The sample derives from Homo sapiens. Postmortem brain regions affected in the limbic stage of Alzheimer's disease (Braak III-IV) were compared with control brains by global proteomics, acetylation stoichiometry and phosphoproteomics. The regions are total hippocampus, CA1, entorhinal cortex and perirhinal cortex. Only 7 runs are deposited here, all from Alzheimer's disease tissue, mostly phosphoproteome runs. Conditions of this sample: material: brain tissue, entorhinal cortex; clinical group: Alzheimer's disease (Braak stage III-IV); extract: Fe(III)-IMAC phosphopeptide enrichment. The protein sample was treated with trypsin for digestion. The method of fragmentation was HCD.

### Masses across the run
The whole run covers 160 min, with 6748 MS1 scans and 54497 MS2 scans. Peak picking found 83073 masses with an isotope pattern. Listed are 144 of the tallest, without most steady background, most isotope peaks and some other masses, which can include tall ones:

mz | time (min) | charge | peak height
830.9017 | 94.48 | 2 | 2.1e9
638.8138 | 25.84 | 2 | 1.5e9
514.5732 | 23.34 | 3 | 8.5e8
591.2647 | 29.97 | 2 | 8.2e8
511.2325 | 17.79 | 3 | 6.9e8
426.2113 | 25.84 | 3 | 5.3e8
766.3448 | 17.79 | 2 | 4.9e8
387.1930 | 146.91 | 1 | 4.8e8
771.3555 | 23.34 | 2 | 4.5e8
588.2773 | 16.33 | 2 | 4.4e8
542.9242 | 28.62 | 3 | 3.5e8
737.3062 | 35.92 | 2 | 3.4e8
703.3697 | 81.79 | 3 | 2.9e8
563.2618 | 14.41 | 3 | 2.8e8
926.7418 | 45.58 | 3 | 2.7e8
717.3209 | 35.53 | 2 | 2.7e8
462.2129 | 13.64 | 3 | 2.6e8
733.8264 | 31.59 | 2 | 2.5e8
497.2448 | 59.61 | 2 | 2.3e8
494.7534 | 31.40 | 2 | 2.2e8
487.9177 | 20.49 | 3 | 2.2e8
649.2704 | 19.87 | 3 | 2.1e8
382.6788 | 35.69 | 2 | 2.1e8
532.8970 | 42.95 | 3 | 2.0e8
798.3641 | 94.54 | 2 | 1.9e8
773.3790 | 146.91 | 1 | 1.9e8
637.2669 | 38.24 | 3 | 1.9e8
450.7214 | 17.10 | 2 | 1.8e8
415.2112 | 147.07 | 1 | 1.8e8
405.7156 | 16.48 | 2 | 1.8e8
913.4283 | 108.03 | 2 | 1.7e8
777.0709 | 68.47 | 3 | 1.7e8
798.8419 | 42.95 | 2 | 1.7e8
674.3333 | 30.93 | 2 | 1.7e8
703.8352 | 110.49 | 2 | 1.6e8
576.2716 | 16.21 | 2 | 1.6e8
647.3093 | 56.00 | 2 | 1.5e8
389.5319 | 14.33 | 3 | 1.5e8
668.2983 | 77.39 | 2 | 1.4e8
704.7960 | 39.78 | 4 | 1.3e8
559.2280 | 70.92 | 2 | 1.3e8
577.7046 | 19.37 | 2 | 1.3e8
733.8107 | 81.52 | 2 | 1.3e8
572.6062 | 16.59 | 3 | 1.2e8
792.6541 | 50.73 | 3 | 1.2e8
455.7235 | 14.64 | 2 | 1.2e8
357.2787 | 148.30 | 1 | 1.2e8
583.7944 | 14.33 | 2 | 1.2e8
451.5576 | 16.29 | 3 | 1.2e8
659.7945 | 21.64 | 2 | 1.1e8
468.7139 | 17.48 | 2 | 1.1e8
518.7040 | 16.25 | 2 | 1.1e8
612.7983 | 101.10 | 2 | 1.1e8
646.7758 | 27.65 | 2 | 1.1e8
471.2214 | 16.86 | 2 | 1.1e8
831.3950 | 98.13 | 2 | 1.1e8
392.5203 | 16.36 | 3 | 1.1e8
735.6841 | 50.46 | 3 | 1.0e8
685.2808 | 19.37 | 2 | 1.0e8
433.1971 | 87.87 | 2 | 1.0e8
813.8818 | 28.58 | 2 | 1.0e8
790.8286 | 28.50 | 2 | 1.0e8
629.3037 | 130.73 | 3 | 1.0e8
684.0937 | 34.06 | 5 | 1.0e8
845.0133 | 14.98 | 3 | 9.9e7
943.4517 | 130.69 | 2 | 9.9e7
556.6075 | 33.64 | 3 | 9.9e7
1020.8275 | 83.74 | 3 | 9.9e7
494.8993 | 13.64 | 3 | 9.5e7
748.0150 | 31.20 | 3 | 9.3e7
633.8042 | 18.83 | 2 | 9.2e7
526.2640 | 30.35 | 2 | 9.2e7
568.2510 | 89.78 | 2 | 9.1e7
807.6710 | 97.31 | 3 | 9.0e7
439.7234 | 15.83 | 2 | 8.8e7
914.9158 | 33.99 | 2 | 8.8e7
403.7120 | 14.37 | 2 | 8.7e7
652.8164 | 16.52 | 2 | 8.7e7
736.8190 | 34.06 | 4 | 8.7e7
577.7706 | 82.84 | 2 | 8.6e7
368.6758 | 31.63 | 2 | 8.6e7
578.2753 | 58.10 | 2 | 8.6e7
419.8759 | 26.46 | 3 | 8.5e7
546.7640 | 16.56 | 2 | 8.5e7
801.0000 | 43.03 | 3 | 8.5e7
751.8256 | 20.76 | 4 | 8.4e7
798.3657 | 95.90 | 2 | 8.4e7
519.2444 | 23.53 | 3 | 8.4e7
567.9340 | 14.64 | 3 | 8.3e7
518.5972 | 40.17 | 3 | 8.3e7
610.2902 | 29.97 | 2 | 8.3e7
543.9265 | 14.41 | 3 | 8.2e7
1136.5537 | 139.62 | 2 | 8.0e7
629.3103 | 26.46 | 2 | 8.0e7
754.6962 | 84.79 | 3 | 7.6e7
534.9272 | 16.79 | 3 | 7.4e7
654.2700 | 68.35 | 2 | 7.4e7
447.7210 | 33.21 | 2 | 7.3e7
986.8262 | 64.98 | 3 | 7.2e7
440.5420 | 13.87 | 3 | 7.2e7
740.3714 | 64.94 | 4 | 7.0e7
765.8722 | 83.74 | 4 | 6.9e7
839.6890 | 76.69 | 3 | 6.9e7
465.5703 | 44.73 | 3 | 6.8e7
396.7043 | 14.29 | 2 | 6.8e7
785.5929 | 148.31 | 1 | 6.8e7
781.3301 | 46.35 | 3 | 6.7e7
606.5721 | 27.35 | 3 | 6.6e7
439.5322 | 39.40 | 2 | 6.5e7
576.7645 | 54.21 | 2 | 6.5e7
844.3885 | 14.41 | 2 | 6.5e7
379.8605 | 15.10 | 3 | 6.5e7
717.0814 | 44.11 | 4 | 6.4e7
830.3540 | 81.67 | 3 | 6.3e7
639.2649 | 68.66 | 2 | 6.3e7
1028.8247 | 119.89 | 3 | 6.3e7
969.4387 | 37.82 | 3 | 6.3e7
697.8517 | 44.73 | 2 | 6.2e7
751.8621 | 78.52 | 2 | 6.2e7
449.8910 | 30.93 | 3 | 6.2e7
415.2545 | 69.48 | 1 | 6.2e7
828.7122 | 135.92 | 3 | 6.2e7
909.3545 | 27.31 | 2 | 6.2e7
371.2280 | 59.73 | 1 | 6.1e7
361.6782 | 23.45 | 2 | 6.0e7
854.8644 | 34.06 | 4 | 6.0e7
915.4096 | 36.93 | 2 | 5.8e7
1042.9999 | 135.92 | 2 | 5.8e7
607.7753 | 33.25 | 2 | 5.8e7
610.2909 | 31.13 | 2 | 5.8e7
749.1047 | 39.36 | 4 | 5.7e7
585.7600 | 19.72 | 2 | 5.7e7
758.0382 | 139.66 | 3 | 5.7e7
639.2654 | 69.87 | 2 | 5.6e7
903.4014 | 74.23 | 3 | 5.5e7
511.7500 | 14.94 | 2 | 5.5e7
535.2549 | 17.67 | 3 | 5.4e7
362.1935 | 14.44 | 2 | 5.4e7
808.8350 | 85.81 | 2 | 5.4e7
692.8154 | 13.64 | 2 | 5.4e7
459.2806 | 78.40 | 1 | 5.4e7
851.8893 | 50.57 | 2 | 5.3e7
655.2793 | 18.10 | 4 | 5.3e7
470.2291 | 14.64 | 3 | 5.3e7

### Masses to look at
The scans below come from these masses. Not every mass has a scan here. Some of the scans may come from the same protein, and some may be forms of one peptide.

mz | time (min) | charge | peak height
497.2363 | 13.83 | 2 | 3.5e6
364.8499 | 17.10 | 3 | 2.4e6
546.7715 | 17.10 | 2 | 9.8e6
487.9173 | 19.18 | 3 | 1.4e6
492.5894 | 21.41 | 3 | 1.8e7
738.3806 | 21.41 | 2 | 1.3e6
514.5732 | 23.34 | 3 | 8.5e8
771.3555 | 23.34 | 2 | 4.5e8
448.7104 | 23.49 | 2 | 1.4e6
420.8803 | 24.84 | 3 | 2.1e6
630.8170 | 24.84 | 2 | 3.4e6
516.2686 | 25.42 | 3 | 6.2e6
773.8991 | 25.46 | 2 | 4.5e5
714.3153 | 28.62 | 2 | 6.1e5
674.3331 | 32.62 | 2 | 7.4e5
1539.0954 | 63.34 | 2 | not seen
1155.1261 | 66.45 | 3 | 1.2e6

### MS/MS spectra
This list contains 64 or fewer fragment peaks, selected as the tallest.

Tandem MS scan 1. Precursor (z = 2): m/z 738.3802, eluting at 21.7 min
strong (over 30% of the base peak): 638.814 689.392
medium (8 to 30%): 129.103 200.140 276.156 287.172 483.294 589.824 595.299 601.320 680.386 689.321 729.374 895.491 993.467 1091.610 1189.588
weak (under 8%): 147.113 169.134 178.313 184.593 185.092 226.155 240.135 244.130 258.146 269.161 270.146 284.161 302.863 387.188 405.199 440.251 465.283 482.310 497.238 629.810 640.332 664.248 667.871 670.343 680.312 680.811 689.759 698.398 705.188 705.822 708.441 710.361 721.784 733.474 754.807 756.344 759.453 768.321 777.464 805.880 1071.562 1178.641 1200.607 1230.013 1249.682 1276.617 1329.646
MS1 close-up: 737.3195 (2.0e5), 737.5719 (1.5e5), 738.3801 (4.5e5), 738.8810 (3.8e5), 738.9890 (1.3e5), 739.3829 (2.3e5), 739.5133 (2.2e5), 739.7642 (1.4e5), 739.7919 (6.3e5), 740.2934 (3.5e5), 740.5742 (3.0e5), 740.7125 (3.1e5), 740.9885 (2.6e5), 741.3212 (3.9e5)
Ion assignments: {"129.103": "y1-18", "147.113": "y1", "185.092": "SP internal", "200.140": "b2", "226.155": "PK internal", "258.146": "y2-18", "269.161": "b3-18", "270.146": "b3-17", "276.156": "y2", "284.161": "SPV internal", "287.172": "b3", "387.188": "y3-18", "405.199": "y3", "465.283": "b5-18", "483.294": "b5", "497.238": "y8^2", "589.824": "y11-98^2", "595.299": "y10^2", "601.320": "y5", "629.810": "y11-18^2", "638.814": "y11^2", "670.343": "y6-98", "689.392": "prec-98^2", "708.441": "b7", "729.374": "prec-18^2", "768.321": "y6", "777.464": "b8-98", "895.491": "y8-98", "993.467": "y8", "1071.562": "b10", "1091.610": "y10-98", "1178.641": "y11-98", "1189.588": "y10", "1200.607": "b11", "1276.617": "y11", "1329.646": "b12"}
Top candidate: AKSPVPKS[+79.9663]PVEEK
Confidence: confident, 99%
From: Neurofilament medium polypeptide (NEFM, P07197)

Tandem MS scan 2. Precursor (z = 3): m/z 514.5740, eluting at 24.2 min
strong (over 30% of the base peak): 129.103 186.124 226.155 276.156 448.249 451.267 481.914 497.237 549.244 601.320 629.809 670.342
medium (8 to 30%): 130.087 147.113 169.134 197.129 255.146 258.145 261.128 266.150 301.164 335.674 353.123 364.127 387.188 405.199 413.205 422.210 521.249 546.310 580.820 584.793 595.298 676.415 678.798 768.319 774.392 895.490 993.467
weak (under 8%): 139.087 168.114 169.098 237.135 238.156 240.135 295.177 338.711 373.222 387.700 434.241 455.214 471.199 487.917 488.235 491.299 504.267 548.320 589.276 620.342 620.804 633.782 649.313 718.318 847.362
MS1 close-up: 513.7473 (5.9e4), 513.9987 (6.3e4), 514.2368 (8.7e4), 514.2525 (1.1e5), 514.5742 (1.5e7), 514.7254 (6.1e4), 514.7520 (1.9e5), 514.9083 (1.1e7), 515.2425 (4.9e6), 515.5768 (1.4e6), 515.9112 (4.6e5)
Ion assignments: {"129.103": "y1-18", "130.087": "y1-17", "147.113": "y1", "168.114": "b2-18", "169.098": "b2-17", "169.134": "PV-28 internal", "186.124": "b2", "197.129": "PV internal", "226.155": "PK internal", "255.146": "b3-98", "258.145": "y2-18", "276.156": "y2", "301.164": "y5^2", "335.674": "y6-98^2", "338.711": "b7-98^2", "353.123": "b3", "364.127": "S[+79.9663]PV internal", "387.188": "y3-18", "387.700": "b7^2", "405.199": "y3", "422.210": "b8-98^2", "448.249": "y8-98^2", "451.267": "b5-98", "455.214": "PVEE internal", "471.199": "b8^2", "481.914": "prec-98^3", "488.235": "y8-18^2", "497.237": "y8^2", "504.267": "y4", "521.249": "a5", "546.310": "y10-98^2", "548.320": "b6-98", "549.244": "b5", "584.793": "b11-98^2", "589.276": "PVPKS[+79.9663] internal", "595.298": "y10^2", "601.320": "y5", "629.809": "y11-98^2", "633.782": "b11^2", "649.313": "b12-98^2", "670.342": "y6-98", "676.415": "b7-98", "678.798": "y11^2", "718.318": "PKS[+79.9663]PVE internal", "768.319": "y6", "774.392": "b7", "895.490": "y8-98", "993.467": "y8"}
Top candidate: GKS[+79.9663]PVPKS[+79.9663]PVEEK
Confidence: confident, 99%
From: Neurofilament medium polypeptide (NEFM, P07197)

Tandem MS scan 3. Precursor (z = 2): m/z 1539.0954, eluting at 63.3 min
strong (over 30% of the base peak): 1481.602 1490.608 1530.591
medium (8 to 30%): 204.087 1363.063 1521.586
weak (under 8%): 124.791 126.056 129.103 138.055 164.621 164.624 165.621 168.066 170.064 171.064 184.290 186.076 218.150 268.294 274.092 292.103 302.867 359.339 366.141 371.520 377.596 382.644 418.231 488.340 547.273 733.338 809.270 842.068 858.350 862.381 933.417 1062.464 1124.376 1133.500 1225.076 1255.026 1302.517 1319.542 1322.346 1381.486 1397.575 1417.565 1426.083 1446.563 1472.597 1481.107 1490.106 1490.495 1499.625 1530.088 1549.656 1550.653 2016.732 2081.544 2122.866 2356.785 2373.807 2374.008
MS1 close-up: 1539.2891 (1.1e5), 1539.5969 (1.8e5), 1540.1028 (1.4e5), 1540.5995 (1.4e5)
Ion assignments: {"129.103": "y1-18", "218.150": "y2", "418.231": "y4", "547.273": "y5", "733.338": "y7", "809.270": "b7-18", "858.350": "b8-98", "862.381": "y8", "933.417": "y9", "1062.464": "y10", "1124.376": "b10-18", "1133.500": "y11", "1381.486": "b12-18", "1490.106": "prec-98^2", "1530.088": "prec-18^2", "1530.591": "prec-17^2", "1549.656": "y15", "1550.653": "y15 13C"}
Top candidate: EGSS[+79.9663]EKEEGEQEEGETEAEAEGEEAEAK
Confidence: tentative, 55%
Also possible: EGS[+79.9663]SEKEEGEQEEGETEAEAEGEEAEAK, doubtful, 35%
From: Neurofilament medium polypeptide (NEFM, P07197)

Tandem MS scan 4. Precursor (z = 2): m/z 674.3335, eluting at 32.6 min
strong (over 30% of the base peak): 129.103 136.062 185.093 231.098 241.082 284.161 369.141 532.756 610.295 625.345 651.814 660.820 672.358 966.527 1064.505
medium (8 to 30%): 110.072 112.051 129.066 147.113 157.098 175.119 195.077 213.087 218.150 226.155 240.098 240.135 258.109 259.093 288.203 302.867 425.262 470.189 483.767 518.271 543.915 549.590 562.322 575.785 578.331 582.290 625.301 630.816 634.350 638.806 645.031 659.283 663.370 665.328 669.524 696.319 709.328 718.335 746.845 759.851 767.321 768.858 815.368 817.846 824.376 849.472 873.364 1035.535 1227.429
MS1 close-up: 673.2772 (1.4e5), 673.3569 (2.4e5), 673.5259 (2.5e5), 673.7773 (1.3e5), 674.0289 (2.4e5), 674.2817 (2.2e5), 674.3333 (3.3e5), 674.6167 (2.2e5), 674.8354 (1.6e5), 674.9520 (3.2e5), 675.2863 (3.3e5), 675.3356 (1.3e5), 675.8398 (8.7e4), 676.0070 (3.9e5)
Ion assignments: {"129.103": "y1-18", "147.113": "y1", "157.098": "a2", "185.093": "b2", "218.150": "y2", "284.161": "b3", "483.767": "y9-98^2", "532.756": "y9^2", "578.331": "b6-98", "582.290": "y10^2", "625.345": "prec-98^2", "630.816": "y11^2", "659.283": "b6-17", "665.328": "prec-18^2", "672.358": "y6", "966.527": "y9-98", "1064.505": "y9"}
Top candidate: SPVPKS[+79.9663]PVEEAK
Confidence: confident, 99%
From: Neurofilament medium polypeptide (NEFM, P07197)

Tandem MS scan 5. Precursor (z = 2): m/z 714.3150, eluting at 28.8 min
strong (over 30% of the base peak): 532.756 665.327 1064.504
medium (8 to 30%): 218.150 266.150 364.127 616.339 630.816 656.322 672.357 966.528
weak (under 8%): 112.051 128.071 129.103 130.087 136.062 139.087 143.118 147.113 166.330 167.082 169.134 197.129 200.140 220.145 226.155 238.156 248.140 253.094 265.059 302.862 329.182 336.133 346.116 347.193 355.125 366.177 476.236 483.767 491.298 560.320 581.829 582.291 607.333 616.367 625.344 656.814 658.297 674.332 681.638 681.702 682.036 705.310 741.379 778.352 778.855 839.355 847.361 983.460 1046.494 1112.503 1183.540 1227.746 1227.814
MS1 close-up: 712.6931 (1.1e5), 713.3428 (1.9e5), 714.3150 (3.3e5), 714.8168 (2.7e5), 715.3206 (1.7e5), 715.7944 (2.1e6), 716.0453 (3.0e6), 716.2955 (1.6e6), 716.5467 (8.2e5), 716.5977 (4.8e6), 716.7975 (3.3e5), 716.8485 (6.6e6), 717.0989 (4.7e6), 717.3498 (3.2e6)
Compared with scan 4, this peptide measures about 79.96 Da heavier. Shared peaks include scan 4's y1, y2, y6, y9, y9^2, y10^2 and y11^2. Moved by the same mass: that scan's b2 to 265.059, b3 to 364.127.
Ion assignments: {"129.103": "y1-18", "130.087": "y1-17", "147.113": "y1", "167.082": "b2-98", "169.134": "PV-28 internal", "197.129": "PV internal", "200.140": "y2-18", "218.150": "y2", "226.155": "PK internal", "265.059": "b2", "266.150": "b3-98", "329.182": "y3-18", "336.133": "a3", "346.116": "b3-18", "347.193": "y3", "364.127": "b3", "476.236": "y4", "483.767": "y9-98^2", "491.298": "b5-98", "532.756": "y9^2", "581.829": "y11-98^2", "582.291": "y10^2", "630.816": "y11^2", "658.297": "b6-98", "665.327": "prec-98^2", "672.357": "y6", "705.310": "prec-18^2", "741.379": "y7-98", "839.355": "y7", "966.528": "y9-98", "983.460": "b9-98", "1046.494": "y9-18", "1064.504": "y9", "1112.503": "b10-98", "1183.540": "b11-98"}
Top candidate: S[+79.9663]PVPKS[+79.9663]PVEEAK
Confidence: confident, 99%
From: Neurofilament medium polypeptide (NEFM, P07197)

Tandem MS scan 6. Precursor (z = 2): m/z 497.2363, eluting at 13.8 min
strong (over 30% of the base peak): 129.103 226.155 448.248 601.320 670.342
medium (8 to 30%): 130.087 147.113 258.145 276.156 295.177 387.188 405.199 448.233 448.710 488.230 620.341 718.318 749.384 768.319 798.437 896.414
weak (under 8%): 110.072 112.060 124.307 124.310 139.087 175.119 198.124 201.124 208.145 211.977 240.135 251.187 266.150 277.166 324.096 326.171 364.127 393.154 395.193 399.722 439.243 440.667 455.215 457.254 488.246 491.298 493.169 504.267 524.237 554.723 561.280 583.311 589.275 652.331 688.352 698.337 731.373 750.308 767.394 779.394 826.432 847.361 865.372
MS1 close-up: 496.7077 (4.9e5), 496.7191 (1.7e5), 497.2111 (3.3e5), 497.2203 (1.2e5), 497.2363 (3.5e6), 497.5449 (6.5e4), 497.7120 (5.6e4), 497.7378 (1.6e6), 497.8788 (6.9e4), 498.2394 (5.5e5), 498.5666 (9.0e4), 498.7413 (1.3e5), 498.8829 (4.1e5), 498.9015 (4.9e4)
Relative to scan 1, this peptide measures about 482.29 Da lighter. Recurring here: scan 1's y1, y2, y3, y5 and y6. Shifted by that mass: scan 1's b7 to 226.155 (b2 here), b10 to 589.275 (b5 here), b11 to 718.318 (b6 here), b12 to 847.361 (b7 here).
Ion assignments: {"129.103": "y1-18", "130.087": "y1-17", "147.113": "y1", "208.145": "b2-18", "226.155": "b2", "258.145": "y2-18", "276.156": "y2", "295.177": "b3-98", "326.171": "PVE internal", "364.127": "S[+79.9663]PV internal", "387.188": "y3-18", "393.154": "b3", "399.722": "y7-98^2", "405.199": "y3", "448.248": "prec-98^2", "448.710": "y7^2", "455.215": "PVEE internal", "488.230": "prec-18^2", "491.298": "b5-98", "493.169": "S[+79.9663]PVE internal", "504.267": "y4", "561.280": "a5", "583.311": "y5-18", "589.275": "b5", "601.320": "y5", "620.341": "b6-98", "670.342": "y6-98", "718.318": "b6", "749.384": "b7-98", "750.308": "y6-18", "768.319": "y6", "798.437": "y7-98", "847.361": "b7", "896.414": "y7"}
Top candidate: PKS[+79.9663]PVEEK
Confidence: confident, 99%
From: Neurofilament medium polypeptide (NEFM, P07197)

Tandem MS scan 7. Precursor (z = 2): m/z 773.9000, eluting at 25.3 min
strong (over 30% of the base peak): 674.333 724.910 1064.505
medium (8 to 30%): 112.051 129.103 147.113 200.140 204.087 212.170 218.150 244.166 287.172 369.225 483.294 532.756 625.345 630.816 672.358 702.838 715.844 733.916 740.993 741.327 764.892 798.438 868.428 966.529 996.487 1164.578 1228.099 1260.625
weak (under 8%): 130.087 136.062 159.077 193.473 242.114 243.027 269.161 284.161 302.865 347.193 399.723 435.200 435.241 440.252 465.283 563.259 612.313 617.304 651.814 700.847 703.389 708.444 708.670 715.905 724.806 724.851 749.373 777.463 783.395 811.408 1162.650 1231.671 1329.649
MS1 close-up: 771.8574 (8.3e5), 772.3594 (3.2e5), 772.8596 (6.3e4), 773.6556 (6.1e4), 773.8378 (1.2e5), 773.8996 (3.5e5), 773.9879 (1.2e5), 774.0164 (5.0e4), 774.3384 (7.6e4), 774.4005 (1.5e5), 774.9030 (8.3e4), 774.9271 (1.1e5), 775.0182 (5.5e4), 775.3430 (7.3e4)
Against scan 5, this peptide measures about 119.17 Da heavier. Recurring here: that scan's y1, y2, y3, y6, y9, y9^2 and y11^2. Shifted by that mass: scan 5's b3 to 483.294 (b5 here).
Ion assignments: {"129.103": "y1-18", "130.087": "y1-17", "147.113": "y1", "200.140": "b2", "218.150": "y2", "269.161": "b3-18", "284.161": "SPV internal", "287.172": "b3", "347.193": "y3", "435.241": "y8-98^2", "465.283": "b5-18", "483.294": "b5", "532.756": "y9^2", "625.345": "y12-98^2", "630.816": "y11^2", "672.358": "y6", "674.333": "y12^2", "700.847": "b13^2", "708.444": "b7", "724.910": "prec-98^2", "764.892": "prec-18^2", "777.463": "b8-98", "966.529": "y9-98", "1064.505": "y9", "1162.650": "y11-98", "1231.671": "b12-98", "1260.625": "y11", "1329.649": "b12"}
Top candidate: AKSPVPKS[+79.9663]PVEEAK
Confidence: confident, 99%
From: Neurofilament medium polypeptide (NEFM, P07197)

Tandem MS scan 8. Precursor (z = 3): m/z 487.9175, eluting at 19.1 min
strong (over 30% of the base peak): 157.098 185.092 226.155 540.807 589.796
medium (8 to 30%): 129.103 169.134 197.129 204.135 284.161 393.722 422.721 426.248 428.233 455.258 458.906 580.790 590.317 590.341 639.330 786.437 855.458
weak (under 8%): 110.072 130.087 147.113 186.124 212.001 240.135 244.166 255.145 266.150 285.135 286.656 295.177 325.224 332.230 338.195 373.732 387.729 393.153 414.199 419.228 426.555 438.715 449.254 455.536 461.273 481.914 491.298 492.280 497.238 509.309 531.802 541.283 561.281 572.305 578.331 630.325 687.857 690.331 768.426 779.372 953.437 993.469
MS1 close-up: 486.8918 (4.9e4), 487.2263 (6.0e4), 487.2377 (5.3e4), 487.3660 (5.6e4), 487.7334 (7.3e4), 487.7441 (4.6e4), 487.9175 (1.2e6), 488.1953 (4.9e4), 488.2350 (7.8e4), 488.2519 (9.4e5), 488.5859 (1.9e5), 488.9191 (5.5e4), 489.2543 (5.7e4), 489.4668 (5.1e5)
Ion assignments: {"129.103": "y1-18", "130.087": "y1-17", "147.113": "y1", "157.098": "a2", "169.134": "PV-28 internal", "185.092": "b2", "186.124": "y2-18", "197.129": "PV internal", "204.135": "y2", "226.155": "PK internal", "266.150": "b3-18", "284.161": "b3", "286.656": "y5-18^2", "325.224": "VPK internal", "332.230": "y3", "338.195": "b7-98^2", "387.729": "b8-98^2", "393.153": "PKS[+79.9663] internal", "393.722": "y7^2", "426.555": "y11^3", "428.233": "y8-98^2", "455.258": "prec-98^3", "458.906": "y12^3", "461.273": "y4", "481.914": "prec-18^3", "491.298": "b5-18", "492.280": "b5-17", "509.309": "b5", "540.807": "y10-98^2", "572.305": "y5-18", "578.331": "b6-98", "580.790": "y10-18^2", "589.796": "y10^2", "590.317": "y5", "590.341": "y11-98^2", "630.325": "y11-18^2", "639.330": "y11^2", "687.857": "y12^2", "768.426": "y7-18", "786.437": "y7", "855.458": "y8-98", "953.437": "y8"}
Top candidate: SPVPKS[+79.9663]PVEEKGK
Confidence: confident, 99%
From: Neurofilament medium polypeptide (NEFM, P07197)

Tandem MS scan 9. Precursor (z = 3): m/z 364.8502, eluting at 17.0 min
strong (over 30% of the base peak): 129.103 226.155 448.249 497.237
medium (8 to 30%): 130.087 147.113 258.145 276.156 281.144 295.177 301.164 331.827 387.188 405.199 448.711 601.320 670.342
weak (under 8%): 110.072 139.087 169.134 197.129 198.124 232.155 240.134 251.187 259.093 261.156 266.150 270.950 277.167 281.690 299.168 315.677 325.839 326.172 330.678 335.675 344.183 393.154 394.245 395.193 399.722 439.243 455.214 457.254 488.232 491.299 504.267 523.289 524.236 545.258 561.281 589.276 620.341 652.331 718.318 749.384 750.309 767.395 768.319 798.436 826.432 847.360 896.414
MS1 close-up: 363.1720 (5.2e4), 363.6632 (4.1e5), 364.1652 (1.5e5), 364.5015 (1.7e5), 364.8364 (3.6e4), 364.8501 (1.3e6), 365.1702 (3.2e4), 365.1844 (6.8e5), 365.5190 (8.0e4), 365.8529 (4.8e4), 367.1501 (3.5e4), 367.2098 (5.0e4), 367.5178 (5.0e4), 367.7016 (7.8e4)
Compared with scan 6, this peptide measures about 99.07 Da heavier. The peaks in common include that scan's y1, y2, y3, y4, y5, y6, y7 and y7^2.
Ion assignments: {"129.103": "y1-18", "130.087": "y1-17", "147.113": "y1", "169.134": "a2", "197.129": "b2", "226.155": "PK internal", "258.145": "y2-18", "259.093": "EE internal", "276.156": "y2", "301.164": "y5^2", "326.172": "PVE internal", "331.827": "y8^3", "387.188": "y3-18", "393.154": "PKS[+79.9663] internal", "394.245": "b4-98", "399.722": "y7-98^2", "405.199": "y3", "448.249": "y8-98^2", "448.711": "y7^2", "455.214": "PVEE internal", "488.232": "y8-18^2", "491.299": "b5-98", "497.237": "y8^2", "504.267": "y4", "561.281": "a5", "589.276": "b5", "601.320": "y5", "718.318": "PKS[+79.9663]PVE internal", "750.309": "y6-18", "768.319": "y6", "798.436": "y7-98", "896.414": "y7"}
Top candidate: VPKS[+79.9663]PVEEK
Confidence: confident, 99%
From: Neurofilament medium polypeptide (NEFM, P07197)

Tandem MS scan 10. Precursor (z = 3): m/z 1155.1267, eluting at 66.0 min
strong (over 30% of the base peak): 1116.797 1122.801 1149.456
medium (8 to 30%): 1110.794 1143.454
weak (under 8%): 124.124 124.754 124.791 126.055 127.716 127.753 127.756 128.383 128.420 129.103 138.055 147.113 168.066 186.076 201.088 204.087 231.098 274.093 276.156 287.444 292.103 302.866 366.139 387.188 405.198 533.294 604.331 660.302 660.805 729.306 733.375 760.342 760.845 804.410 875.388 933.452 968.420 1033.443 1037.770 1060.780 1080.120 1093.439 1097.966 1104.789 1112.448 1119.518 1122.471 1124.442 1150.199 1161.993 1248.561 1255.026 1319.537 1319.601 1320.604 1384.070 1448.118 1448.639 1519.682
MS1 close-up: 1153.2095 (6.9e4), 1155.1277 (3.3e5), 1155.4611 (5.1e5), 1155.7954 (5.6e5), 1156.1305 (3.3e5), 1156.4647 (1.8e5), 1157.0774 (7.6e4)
Ion assignments: {"129.103": "y1-18", "147.113": "y1", "276.156": "y2", "387.188": "y3-18", "405.198": "y3", "533.294": "y4", "604.331": "y5", "660.302": "y12^2", "660.805": "y12^2 13C", "729.306": "b7-98", "733.375": "y6", "760.342": "y14^2", "760.845": "y14^2 13C", "804.410": "y7", "875.388": "y16^2", "933.452": "y8", "968.420": "y18^2", "1119.518": "y10", "1122.471": "prec-98^3", "1149.456": "prec-17^3", "1248.561": "y11", "1319.601": "y12", "1320.604": "y12 13C", "1448.639": "y13", "1519.682": "y14"}
Top candidate: EGSS[+79.9663]EKEEGEQEEGETEAEAEGEEAEAKEEK
Confidence: tentative, 55%
Also possible: EGS[+79.9663]SEKEEGEQEEGETEAEAEGEEAEAKEEK, tentative, 45%
From: Neurofilament medium polypeptide (NEFM, P07197)

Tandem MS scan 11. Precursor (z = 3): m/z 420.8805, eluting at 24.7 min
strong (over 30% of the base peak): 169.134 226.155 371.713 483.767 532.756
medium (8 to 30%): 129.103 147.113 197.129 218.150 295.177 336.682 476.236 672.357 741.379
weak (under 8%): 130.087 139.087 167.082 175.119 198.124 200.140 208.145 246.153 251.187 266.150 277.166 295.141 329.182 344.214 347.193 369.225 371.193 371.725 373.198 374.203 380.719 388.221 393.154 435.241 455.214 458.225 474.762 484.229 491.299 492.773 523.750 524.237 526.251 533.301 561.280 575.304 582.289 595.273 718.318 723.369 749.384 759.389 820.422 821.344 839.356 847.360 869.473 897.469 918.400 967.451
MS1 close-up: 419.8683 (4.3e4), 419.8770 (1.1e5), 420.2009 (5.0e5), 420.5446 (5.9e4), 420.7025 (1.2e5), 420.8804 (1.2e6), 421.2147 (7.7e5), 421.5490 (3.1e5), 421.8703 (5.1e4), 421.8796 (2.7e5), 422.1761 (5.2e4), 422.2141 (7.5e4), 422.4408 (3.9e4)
Relative to scan 4, this peptide measures about 87.03 Da lighter. Shared peaks include scan 4's y1, y2, y6, y9^2 and y10^2. Moved by the same mass: that scan's b3 to 197.129 (b2 here).
Ion assignments: {"129.103": "y1-18", "130.087": "y1-17", "147.113": "y1", "169.134": "a2", "197.129": "b2", "200.140": "y2-18", "218.150": "y2", "226.155": "PK internal", "246.153": "b5-98^2", "295.141": "b5^2", "329.182": "y3-18", "336.682": "y6^2", "344.214": "b7-98^2", "347.193": "y3", "371.193": "y7-98^2", "388.221": "prec-98^3", "393.154": "PKS[+79.9663] internal", "435.241": "y8-98^2", "455.214": "PVEE internal", "458.225": "y4-18", "476.236": "y4", "483.767": "y9-98^2", "484.229": "y8^2", "491.299": "b5-98", "523.750": "y9-18^2", "524.237": "y9-17^2", "526.251": "PVEEA internal", "532.756": "y9^2", "533.301": "y10-98^2", "575.304": "y5", "582.289": "y10^2", "672.357": "y6", "718.318": "PKS[+79.9663]PVE internal", "741.379": "y7-98", "821.344": "y7-18", "839.356": "y7", "869.473": "y8-98", "967.451": "y8"}
Top candidate: PVPKS[+79.9663]PVEEAK
Confidence: confident, 99%
From: Neurofilament medium polypeptide (NEFM, P07197)

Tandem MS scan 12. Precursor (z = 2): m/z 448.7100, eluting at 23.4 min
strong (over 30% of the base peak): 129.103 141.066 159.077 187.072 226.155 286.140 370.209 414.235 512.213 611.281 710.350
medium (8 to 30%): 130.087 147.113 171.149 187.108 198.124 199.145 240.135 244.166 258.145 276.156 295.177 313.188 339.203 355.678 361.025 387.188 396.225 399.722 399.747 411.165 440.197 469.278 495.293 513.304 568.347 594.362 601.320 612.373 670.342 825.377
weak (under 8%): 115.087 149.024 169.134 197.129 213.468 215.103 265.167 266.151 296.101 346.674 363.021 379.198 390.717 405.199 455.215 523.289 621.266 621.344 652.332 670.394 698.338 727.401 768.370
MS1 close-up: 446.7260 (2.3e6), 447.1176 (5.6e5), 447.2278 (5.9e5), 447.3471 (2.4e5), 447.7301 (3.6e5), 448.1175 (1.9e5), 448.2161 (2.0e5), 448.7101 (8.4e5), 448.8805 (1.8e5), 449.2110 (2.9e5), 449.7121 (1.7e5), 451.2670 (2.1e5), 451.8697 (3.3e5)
Against scan 6, the neutral mass is about 97.05 Da lighter. Shared peaks include that scan's y1, y2, y3 and y5. Moved by the same mass: scan 6's b3 to 296.101 (b2 here), b6 to 621.266 (b5 here).
Ion assignments: {"129.103": "y1-18", "130.087": "y1-17", "147.113": "y1", "198.124": "b2-98", "258.145": "y2-18", "276.156": "y2", "295.177": "b3-98", "296.101": "b2", "387.188": "y3-18", "399.722": "prec-98^2", "405.199": "y3", "440.197": "prec-17^2", "523.289": "b5-98", "601.320": "y5", "621.266": "b5", "652.332": "b6-98", "670.342": "y6-98"}
Top candidate: KS[+79.9663]PVEEK
Confidence: confident, 99%
From: Neurofilament medium polypeptide (NEFM, P07197)

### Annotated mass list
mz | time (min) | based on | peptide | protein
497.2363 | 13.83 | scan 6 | PKS[+79.9663]PVEEK | NEFM
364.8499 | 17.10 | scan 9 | VPKS[+79.9663]PVEEK | NEFM
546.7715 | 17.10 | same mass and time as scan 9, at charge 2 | VPKS[+79.9663]PVEEK | NEFM
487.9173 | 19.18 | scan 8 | SPVPKS[+79.9663]PVEEKGK | NEFM
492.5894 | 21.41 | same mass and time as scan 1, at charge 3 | AKSPVPKS[+79.9663]PVEEK | NEFM
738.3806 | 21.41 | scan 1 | AKSPVPKS[+79.9663]PVEEK | NEFM
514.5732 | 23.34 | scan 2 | GKS[+79.9663]PVPKS[+79.9663]PVEEK | NEFM
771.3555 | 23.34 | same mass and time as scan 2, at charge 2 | GKS[+79.9663]PVPKS[+79.9663]PVEEK | NEFM
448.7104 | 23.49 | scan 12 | KS[+79.9663]PVEEK | NEFM
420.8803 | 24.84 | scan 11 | PVPKS[+79.9663]PVEEAK | NEFM
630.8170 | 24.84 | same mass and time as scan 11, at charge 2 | PVPKS[+79.9663]PVEEAK | NEFM
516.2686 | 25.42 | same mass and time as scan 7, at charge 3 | AKSPVPKS[+79.9663]PVEEAK | NEFM
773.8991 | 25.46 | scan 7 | AKSPVPKS[+79.9663]PVEEAK | NEFM
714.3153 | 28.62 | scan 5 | S[+79.9663]PVPKS[+79.9663]PVEEAK | NEFM
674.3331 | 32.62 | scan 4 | SPVPKS[+79.9663]PVEEAK | NEFM
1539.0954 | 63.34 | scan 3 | EGSS[+79.9663]EKEEGEQEEGETEAEAEGEEAEAK (site uncertain) | NEFM
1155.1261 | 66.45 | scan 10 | EGSS[+79.9663]EKEEGEQEEGETEAEAEGEEAEAKEEK (site uncertain) | NEFM

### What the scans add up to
- Scans 1, 2, 3, 4, 5, 6, 7, 8, 9, 10, 11 and 12: 11 peptides of Neurofilament medium polypeptide (NEFM, P07197). These scans cover residues 556-586, 613-638 and 678-691 of its 916 residues.